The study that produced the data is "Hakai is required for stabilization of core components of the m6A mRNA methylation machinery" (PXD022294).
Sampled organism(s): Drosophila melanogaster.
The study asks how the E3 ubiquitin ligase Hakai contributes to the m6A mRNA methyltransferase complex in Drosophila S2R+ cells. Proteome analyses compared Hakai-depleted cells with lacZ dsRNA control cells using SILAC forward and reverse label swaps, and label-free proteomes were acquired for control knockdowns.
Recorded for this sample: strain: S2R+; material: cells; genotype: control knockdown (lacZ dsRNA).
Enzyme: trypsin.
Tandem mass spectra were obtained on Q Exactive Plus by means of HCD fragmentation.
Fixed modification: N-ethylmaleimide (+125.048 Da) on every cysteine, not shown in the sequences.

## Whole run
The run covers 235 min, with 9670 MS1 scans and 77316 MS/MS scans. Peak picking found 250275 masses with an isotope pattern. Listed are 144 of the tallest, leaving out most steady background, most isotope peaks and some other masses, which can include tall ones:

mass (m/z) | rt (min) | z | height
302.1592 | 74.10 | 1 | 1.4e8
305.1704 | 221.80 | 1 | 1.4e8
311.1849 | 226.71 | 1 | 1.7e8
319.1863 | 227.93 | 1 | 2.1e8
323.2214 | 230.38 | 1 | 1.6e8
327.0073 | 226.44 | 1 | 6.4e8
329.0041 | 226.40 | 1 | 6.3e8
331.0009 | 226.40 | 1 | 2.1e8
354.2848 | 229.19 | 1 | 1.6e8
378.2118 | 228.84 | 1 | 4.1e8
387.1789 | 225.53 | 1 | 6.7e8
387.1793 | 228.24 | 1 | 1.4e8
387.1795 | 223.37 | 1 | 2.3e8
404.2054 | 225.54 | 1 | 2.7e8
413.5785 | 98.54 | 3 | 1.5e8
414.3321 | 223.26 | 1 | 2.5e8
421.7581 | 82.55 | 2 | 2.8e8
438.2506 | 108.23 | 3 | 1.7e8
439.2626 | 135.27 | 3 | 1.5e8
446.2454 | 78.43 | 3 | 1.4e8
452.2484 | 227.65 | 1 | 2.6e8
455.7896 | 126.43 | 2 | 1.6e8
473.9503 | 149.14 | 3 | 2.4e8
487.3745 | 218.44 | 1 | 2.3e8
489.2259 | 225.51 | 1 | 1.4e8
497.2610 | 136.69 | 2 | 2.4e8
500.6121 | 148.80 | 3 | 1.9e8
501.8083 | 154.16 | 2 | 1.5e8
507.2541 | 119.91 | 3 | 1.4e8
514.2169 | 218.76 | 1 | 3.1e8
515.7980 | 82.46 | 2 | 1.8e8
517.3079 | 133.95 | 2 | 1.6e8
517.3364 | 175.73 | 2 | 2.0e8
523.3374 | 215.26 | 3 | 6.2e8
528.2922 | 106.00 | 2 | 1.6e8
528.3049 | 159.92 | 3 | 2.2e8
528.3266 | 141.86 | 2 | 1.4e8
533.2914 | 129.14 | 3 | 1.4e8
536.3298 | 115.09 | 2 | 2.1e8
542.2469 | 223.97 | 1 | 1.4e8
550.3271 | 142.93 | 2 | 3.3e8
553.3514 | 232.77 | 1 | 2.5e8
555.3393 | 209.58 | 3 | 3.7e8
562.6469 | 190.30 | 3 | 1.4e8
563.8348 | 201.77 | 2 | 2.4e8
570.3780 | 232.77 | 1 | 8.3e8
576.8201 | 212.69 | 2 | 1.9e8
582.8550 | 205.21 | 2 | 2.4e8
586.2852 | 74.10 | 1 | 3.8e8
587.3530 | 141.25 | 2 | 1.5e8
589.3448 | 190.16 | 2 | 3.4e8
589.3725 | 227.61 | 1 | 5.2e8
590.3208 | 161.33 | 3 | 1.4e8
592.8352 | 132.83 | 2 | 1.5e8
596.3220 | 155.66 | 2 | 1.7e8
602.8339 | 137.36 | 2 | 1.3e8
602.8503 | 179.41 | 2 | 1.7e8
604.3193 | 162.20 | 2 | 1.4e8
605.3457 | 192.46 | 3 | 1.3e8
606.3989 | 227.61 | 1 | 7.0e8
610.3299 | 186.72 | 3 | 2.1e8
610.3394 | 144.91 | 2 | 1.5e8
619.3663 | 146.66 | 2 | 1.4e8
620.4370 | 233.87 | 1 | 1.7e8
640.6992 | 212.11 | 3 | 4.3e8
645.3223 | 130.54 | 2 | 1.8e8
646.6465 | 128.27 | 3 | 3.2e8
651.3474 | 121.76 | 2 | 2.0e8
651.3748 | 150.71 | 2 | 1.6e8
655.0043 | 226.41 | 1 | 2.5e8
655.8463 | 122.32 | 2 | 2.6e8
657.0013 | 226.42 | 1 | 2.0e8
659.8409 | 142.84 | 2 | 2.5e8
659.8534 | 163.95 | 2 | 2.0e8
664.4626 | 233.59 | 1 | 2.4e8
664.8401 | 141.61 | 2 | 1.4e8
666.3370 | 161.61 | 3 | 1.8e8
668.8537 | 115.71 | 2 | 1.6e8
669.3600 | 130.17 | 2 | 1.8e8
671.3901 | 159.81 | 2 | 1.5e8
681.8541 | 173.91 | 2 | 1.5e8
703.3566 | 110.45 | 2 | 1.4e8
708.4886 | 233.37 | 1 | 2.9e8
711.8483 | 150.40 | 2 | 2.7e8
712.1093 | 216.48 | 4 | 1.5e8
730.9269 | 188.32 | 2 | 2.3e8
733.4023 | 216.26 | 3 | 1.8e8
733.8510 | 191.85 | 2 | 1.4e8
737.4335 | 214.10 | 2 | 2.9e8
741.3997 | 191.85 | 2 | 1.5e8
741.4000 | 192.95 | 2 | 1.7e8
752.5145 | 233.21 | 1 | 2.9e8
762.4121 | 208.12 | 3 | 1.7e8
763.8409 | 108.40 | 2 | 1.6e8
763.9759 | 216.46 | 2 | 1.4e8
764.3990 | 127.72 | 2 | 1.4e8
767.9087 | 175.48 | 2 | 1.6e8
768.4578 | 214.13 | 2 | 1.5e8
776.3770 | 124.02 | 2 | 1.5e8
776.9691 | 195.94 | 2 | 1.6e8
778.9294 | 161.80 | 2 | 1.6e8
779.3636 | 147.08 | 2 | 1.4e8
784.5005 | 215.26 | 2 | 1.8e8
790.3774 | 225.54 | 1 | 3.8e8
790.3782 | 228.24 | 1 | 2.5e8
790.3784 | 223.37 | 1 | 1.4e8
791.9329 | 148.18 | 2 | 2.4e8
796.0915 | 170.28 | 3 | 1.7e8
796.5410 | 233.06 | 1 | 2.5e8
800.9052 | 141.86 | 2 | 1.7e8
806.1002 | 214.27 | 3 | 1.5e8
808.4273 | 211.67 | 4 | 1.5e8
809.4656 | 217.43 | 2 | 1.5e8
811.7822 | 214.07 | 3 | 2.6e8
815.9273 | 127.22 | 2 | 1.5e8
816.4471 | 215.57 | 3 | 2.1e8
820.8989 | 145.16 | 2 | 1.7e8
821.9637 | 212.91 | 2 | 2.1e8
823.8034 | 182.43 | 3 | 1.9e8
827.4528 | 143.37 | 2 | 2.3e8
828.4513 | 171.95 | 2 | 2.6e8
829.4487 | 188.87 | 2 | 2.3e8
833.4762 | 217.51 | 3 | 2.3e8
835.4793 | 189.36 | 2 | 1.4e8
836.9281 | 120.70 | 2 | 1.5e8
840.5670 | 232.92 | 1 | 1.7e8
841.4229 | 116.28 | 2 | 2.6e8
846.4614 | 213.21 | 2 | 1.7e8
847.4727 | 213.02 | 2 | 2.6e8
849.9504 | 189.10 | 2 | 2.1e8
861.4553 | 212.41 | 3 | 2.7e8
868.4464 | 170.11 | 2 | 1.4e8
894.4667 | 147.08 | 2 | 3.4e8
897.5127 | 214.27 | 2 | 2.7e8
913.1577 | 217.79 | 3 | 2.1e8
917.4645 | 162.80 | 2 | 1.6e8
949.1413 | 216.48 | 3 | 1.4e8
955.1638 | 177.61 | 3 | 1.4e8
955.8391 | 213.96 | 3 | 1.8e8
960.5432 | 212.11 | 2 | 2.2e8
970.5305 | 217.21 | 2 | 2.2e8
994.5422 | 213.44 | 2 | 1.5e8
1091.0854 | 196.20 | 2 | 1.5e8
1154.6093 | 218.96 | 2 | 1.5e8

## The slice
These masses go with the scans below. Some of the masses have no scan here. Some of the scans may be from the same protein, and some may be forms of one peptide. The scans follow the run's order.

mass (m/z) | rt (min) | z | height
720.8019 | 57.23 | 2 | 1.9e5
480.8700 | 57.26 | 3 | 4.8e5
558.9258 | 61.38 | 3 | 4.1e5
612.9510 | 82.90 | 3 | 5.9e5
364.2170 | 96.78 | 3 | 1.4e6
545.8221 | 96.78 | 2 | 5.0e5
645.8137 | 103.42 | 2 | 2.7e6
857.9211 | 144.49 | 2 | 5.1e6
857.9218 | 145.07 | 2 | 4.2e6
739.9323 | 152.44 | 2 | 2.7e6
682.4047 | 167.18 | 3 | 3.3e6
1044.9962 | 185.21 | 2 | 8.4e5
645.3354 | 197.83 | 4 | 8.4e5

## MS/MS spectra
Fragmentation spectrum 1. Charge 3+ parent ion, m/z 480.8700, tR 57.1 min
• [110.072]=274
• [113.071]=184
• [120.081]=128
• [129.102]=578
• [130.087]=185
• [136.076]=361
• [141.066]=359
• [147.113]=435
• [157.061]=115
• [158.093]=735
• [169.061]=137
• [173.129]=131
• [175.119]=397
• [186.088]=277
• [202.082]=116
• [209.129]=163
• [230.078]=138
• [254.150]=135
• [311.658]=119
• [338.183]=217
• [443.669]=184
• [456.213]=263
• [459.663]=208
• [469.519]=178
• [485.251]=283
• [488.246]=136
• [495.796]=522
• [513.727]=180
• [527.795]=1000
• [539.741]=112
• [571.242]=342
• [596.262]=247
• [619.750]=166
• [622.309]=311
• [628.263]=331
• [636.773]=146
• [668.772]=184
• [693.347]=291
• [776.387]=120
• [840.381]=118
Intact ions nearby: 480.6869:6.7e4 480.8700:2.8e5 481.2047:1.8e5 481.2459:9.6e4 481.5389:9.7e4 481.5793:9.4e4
Putative peptide: NANDDAM(ox)AHFYR, 99%
Labelled peaks:
* 175.119 = y1
* 338.183 = y2
* 485.251 = y3
* 622.309 = y4
* 311.658 = y4++
* 693.347 = y5
* 840.381 = y6
* 456.213 = y7++
* 513.727 = y8++
* 571.242 = y9++
* 628.263 = y10++
* 186.088 = b2
* 776.387 = y6-CH4SO
* 596.262 = y10-CH4SO++
* 619.750 = y10-NH3++
* 169.061 = b2-NH3
* 158.093 = a2
* 202.082 = int ND-CO
* 230.078 = int ND
* 110.072 = H immonium
* 120.081 = F immonium
* 136.076 = Y immonium

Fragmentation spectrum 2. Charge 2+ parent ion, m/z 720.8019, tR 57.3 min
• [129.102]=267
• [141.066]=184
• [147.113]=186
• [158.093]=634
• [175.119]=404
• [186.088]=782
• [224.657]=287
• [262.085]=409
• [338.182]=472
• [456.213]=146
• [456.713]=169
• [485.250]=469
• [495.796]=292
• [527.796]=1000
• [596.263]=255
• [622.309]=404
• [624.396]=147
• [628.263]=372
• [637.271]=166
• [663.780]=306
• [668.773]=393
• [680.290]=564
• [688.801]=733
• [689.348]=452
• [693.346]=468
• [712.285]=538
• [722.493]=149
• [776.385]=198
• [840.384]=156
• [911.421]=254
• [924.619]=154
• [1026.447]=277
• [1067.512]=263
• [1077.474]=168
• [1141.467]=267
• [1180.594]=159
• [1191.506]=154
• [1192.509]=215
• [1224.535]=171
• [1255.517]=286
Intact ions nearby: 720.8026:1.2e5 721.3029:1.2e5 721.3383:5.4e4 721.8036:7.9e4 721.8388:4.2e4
Same neutral mass as scan 1, at another charge and at about the same time. Recurring here: scan 1's y1, y2, y3, y4, y5, y6, y7++ and y10++.
Putative peptide: NANDDAM(ox)AHFYR, 99%
Labelled peaks:
* 175.119 = y1
* 338.182 = y2
* 485.250 = y3
* 622.309 = y4
* 693.346 = y5
* 840.384 = y6
* 911.421 = y7
* 456.213 = y7++
* 1026.447 = y8
* 1141.467 = y9
* 1255.517 = y10
* 628.263 = y10++
* 663.780 = y11++
* 186.088 = b2
* 776.385 = y6-CH4SO
* 1077.474 = y9-CH4SO
* 596.263 = y10-CH4SO++
* 158.093 = a2
* 688.801 = prec-CH4SO++
* 712.285 = prec-NH3++
* 456.713 = y7++ iso1

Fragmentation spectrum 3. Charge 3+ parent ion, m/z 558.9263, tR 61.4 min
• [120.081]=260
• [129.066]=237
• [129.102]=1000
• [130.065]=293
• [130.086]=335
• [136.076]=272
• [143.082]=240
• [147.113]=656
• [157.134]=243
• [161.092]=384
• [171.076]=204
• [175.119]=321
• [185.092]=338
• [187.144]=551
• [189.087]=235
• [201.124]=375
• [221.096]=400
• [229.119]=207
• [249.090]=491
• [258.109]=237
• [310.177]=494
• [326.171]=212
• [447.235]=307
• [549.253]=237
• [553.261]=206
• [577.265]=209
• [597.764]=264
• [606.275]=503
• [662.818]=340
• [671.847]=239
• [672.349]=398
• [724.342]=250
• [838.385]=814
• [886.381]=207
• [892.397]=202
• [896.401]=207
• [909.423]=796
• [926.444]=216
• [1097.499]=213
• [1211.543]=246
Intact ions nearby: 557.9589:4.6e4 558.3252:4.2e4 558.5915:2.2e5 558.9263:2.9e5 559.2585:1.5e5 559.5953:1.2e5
Putative peptide: M(ox)TTLNSTANNYHYK at M+1, 99%
Labelled peaks:
* 147.113 = y1
* 310.177 = y2
* 447.235 = y3
* 724.342 = y5
* 838.385 = y6
* 909.423 = y7
* 1097.499 = y9
* 549.253 = y9++
* 1211.543 = y10
* 606.275 = y10++
* 662.818 = y11++
* 249.090 = b2
* 577.265 = b5
* 129.102 = y1-H2O
* 130.086 = y1-NH3
* 892.397 = y7-NH3
* 597.764 = y10-NH3++
* 185.092 = b2-CH4SO
* 221.096 = a2
* 161.092 = int ST-CO
* 171.076 = int ST-H2O
* 189.087 = int ST
* 136.076 = Y immonium

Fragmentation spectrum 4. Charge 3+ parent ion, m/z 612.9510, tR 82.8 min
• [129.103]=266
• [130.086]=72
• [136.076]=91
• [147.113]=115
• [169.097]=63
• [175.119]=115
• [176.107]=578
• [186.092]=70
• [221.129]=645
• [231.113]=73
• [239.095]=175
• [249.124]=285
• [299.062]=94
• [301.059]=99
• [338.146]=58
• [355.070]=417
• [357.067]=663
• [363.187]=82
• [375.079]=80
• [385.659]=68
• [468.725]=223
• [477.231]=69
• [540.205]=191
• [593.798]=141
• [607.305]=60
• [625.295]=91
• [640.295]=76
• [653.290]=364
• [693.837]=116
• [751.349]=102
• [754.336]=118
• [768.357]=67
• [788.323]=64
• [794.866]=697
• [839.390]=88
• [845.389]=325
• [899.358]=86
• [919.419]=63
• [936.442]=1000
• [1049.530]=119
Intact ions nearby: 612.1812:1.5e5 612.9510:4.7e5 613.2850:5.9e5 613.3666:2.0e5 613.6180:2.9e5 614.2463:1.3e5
Putative peptide: FTSDAEHLPAQYNSEK, 99%
Labelled peaks:
* 147.113 = y1
* 363.187 = y3
* 477.231 = y4
* 640.295 = y5
* 768.357 = y6
* 839.390 = y7
* 936.442 = y8
* 468.725 = y8++
* 1049.530 = y9
* 593.798 = y10++
* 693.837 = y12++
* 751.349 = y13++
* 794.866 = y14++
* 845.389 = y15++
* 249.124 = b2
* 788.323 = b7
* 129.103 = y1-H2O
* 130.086 = y1-NH3
* 919.419 = y8-NH3
* 231.113 = b2-H2O
* 385.659 = b7-H2O++
* 221.129 = a2
* 169.097 = int PA
* 338.146 = int AEH
* 136.076 = Y immonium

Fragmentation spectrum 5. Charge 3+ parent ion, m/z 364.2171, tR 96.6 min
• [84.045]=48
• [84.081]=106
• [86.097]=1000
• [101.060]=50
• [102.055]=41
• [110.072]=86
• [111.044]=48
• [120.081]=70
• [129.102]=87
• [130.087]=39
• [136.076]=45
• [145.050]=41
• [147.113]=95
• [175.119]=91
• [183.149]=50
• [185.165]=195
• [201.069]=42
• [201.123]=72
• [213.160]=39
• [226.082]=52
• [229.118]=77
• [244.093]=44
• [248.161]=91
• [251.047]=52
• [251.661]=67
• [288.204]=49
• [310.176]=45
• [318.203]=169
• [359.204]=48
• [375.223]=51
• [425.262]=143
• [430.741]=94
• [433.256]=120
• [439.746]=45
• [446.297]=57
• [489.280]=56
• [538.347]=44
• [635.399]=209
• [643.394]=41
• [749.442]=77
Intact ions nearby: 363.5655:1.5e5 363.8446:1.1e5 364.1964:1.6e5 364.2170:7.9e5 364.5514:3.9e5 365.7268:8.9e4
Putative peptide: IVENPLHIR, 99%
Labelled peaks:
* 175.119 = y1
* 288.204 = y2
* 425.262 = y3
* 538.347 = y4
* 635.399 = y5
* 318.203 = y5++
* 749.442 = y6
* 375.223 = y6++
* 439.746 = y7++
* 489.280 = y8++
* 213.160 = b2
* 430.741 = y7-H2O++
* 185.165 = a2
* 201.123 = int VE-CO
* 226.082 = int EN-H2O
* 229.118 = int VE
* 244.093 = int EN
* 84.045 = E-H2O immonium
* 86.097 = L/I immonium
* 102.055 = E immonium
* 110.072 = H immonium

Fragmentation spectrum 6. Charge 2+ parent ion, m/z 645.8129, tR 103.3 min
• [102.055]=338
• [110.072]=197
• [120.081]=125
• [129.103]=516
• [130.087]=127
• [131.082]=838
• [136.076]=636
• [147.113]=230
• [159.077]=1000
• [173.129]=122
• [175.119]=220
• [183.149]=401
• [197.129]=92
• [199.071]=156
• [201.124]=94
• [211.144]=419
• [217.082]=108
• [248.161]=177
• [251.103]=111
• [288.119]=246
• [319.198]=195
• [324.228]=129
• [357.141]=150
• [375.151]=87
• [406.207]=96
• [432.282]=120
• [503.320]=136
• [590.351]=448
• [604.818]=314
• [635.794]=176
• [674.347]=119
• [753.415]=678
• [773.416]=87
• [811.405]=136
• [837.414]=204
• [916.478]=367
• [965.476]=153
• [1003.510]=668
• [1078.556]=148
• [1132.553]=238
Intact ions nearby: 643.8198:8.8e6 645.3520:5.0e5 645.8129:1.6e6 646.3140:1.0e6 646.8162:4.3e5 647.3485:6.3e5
Putative peptide: SAESYYSALATK, 99%
Labelled peaks:
* 147.113 = y1
* 248.161 = y2
* 319.198 = y3
* 432.282 = y4
* 503.320 = y5
* 590.351 = y6
* 753.415 = y7
* 916.478 = y8
* 1003.510 = y9
* 1132.553 = y10
* 159.077 = b2
* 288.119 = b3
* 375.151 = b4
* 129.103 = y1-H2O
* 130.087 = y1-NH3
* 357.141 = b4-H2O
* 131.082 = a2
* 199.071 = int ES-H2O
* 217.082 = int ES
* 251.103 = int SY
* 102.055 = E immonium
* 136.076 = Y immonium

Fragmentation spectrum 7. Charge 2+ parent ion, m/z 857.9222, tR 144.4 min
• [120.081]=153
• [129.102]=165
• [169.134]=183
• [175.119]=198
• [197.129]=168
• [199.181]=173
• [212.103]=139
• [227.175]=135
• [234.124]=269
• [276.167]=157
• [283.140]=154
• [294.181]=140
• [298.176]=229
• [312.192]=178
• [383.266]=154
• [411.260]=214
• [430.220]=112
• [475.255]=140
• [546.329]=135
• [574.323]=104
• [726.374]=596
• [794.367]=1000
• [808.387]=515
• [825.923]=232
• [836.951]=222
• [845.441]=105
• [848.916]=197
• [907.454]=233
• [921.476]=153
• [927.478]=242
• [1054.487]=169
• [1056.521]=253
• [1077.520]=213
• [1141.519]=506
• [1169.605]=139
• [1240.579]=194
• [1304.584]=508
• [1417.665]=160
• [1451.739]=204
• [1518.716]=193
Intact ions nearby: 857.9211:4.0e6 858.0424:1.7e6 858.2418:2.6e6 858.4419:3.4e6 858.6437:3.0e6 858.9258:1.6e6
Putative peptide: VPTLYSM(ox)IPYEETR, 99%
Labelled peaks:
* 175.119 = y1
* 276.167 = y2
* 794.367 = y6
* 907.454 = y7
* 1054.487 = y8
* 1141.519 = y9
* 1304.584 = y10
* 1417.665 = y11
* 1518.716 = y12
* 197.129 = b2
* 298.176 = b3
* 411.260 = b4
* 574.323 = b5
* 808.387 = b7
* 921.476 = b8
* 1077.520 = y9-CH4SO
* 1240.579 = y10-CH4SO
* 169.134 = a2
* 383.266 = a4
* 546.329 = a5
* 825.923 = prec-CH4SO++
* 848.916 = prec-H2O++
* 294.181 = int PTL-H2O
* 312.192 = int PTL
* 475.255 = int PTLY

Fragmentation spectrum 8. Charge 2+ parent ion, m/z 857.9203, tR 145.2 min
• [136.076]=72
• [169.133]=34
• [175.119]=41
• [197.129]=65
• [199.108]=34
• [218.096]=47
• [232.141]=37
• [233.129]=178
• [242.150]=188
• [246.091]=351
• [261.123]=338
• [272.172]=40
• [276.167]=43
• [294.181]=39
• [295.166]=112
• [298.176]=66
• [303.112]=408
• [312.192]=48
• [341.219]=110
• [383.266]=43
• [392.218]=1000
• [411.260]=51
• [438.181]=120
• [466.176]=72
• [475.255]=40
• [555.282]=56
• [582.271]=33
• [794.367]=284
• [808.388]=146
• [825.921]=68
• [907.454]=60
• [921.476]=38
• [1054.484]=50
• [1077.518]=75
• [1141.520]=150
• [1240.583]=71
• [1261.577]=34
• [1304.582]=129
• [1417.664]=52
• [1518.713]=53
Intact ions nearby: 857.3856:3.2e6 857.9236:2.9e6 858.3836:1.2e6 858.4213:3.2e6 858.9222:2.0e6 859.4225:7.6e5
The same precursor as scan 7. The peaks in common include that scan's y2, y6, y7, y8, y9, y10, y11 and y12.
Putative peptide: VPTLYSM(ox)IPYEETR, 99%
Labelled peaks:
* 175.119 = y1
* 276.167 = y2
* 794.367 = y6
* 907.454 = y7
* 1054.484 = y8
* 1141.520 = y9
* 1304.582 = y10
* 1417.664 = y11
* 1518.713 = y12
* 197.129 = b2
* 298.176 = b3
* 411.260 = b4
* 808.388 = b7
* 921.476 = b8
* 1077.518 = y9-CH4SO
* 1240.583 = y10-CH4SO
* 169.133 = a2
* 383.266 = a4
* 825.921 = prec-CH4SO++
* 294.181 = int PTL-H2O
* 312.192 = int PTL
* 475.255 = int PTLY
* 136.076 = Y immonium

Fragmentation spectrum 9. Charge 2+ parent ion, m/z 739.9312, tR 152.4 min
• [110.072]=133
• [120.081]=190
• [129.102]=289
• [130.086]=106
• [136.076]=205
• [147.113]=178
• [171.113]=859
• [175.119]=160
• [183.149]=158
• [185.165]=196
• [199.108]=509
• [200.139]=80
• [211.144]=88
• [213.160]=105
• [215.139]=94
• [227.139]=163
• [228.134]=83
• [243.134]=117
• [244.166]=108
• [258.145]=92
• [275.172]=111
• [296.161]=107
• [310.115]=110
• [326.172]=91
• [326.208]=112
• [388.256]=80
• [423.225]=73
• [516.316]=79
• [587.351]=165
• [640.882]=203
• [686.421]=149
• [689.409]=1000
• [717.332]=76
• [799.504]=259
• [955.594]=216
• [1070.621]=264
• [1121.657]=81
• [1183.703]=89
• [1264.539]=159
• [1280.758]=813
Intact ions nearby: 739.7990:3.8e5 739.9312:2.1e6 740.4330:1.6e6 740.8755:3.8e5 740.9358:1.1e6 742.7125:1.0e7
Putative peptide: TPPIDGVIVAQIQK, 99%
Labelled peaks:
* 147.113 = y1
* 275.172 = y2
* 388.256 = y3
* 516.316 = y4
* 587.351 = y5
* 686.421 = y6
* 799.504 = y7
* 955.594 = y9
* 1070.621 = y10
* 1183.703 = y11
* 1280.758 = y12
* 640.882 = y12++
* 689.409 = y13++
* 199.108 = b2
* 296.161 = b3
* 129.102 = y1-H2O
* 130.086 = y1-NH3
* 258.145 = y2-NH3
* 171.113 = a2
* 183.149 = int PI-CO
* 185.165 = int VI-CO
* 211.144 = int PI
* 213.160 = int VI
* 326.172 = int PID
* 423.225 = int PPID

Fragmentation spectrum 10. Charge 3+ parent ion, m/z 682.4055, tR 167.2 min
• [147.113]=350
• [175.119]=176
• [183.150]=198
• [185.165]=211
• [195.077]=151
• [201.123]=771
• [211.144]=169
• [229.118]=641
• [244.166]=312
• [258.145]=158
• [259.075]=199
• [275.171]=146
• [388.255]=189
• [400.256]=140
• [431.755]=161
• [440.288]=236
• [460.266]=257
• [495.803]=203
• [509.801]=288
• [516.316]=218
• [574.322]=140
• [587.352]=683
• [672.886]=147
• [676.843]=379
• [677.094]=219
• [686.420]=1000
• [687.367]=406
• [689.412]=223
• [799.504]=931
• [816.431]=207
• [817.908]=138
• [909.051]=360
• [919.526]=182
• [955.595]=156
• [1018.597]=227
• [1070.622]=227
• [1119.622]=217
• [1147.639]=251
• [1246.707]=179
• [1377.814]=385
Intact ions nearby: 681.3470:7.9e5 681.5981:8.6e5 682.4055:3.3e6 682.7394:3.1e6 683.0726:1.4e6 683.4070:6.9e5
Relative to scan 9, this peptide measures about 566.35 Da heavier. Shared peaks include scan 9's y3, y4, y5, y6, y7, y9, y10 and y13++.
Putative peptide: VEPIKTPPIDGVIVAQIQK, 99%
Labelled peaks:
* 147.113 = y1
* 275.171 = y2
* 388.255 = y3
* 516.316 = y4
* 587.352 = y5
* 686.420 = y6
* 799.504 = y7
* 400.256 = y7++
* 955.595 = y9
* 1070.622 = y10
* 1377.814 = y13
* 689.412 = y13++
* 909.051 = y17++
* 229.118 = b2
* 431.755 = b8++
* 1147.639 = b11
* 574.322 = b11++
* 1246.707 = b12
* 258.145 = y2-NH3
* 201.123 = a2
* 183.150 = int PI-CO
* 211.144 = int PI
* 440.288 = int PIKT

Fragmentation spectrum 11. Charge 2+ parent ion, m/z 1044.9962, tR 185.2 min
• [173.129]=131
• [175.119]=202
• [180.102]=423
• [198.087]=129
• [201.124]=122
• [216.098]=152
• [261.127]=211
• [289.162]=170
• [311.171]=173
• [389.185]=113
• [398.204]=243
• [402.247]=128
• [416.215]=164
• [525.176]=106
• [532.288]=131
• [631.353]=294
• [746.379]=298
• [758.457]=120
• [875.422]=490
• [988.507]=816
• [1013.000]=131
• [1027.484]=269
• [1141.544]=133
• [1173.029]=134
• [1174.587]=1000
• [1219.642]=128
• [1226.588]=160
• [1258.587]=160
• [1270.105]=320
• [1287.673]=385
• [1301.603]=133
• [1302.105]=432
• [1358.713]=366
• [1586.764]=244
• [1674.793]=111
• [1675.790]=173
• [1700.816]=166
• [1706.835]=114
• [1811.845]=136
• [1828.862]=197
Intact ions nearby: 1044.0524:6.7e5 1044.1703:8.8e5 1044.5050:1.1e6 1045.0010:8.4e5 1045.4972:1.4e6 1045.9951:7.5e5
Putative peptide: LM(ox)QNCALWLEDTQINR, 99%
Labelled peaks:
* 175.119 = y1
* 289.162 = y2
* 402.247 = y3
* 631.353 = y5
* 746.379 = y6
* 875.422 = y7
* 988.507 = y8
* 1174.587 = y9
* 1287.673 = y10
* 1358.713 = y11
* 1586.764 = y12
* 1700.816 = y13
* 1828.862 = y14
* 261.127 = b2
* 389.185 = b3
* 1811.845 = y14-NH3
* 1013.000 = prec-CH4SO++

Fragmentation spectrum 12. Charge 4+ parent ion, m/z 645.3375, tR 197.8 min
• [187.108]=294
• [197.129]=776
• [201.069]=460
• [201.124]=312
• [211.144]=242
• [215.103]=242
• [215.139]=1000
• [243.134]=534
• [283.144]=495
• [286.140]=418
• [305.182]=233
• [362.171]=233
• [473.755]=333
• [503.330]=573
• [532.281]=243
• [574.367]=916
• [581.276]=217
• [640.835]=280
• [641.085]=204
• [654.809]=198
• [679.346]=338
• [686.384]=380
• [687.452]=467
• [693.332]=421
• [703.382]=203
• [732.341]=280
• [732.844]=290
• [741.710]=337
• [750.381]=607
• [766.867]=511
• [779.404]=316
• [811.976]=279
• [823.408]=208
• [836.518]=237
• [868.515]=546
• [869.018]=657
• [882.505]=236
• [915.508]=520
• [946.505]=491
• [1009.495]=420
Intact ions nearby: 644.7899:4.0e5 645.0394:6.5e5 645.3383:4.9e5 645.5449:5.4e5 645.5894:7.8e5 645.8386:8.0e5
Putative peptide: ELLSGHVNHWTEFLCLASLRK, 90%
Labelled peaks:
* 503.330 = y4
* 574.367 = y5
* 687.452 = y6
* 915.508 = y7
* 703.382 = y11++
* 741.710 = y18+++
* 779.404 = y19+++
* 243.134 = b2
* 693.332 = b12-H2O++
* 766.867 = b13-H2O++
* 823.408 = b14-H2O++
* 215.139 = a2
* 640.835 = prec-H2O++++
* 641.085 = prec-NH3++++
* 201.124 = int LS

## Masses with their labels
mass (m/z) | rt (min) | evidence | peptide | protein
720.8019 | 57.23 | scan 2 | NANDDAM(ox)AHFYR | Epg5
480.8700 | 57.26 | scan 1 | NANDDAM(ox)AHFYR | Epg5
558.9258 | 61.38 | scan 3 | M(ox)TTLNSTANNYHYK at M+1 | Epg5
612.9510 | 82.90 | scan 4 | FTSDAEHLPAQYNSEK | Epg5
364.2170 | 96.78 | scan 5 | IVENPLHIR | Epg5
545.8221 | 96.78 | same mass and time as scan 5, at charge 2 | IVENPLHIR | Epg5
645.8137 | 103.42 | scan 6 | SAESYYSALATK | Epg5
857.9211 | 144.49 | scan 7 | VPTLYSM(ox)IPYEETR | Epg5
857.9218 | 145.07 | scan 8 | VPTLYSM(ox)IPYEETR | Epg5
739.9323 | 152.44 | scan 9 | TPPIDGVIVAQIQK | Epg5
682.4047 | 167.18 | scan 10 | VEPIKTPPIDGVIVAQIQK | Epg5
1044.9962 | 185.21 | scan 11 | LM(ox)QNCALWLEDTQINR | Epg5
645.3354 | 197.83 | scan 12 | ELLSGHVNHWTEFLCLASLRK | Epg5

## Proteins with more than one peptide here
- Scans 1, 2, 3, 4, 5, 6, 7, 8, 9, 10, 11 and 12: 10 peptides of Ectopic P granules protein 5 homolog (Epg5, Q9VE34). These scans cover residues 1245-1268, 1273-1304, 1307-1327, 1375-1402, 1404-1417 and 1432-1445 of its 2455 residues.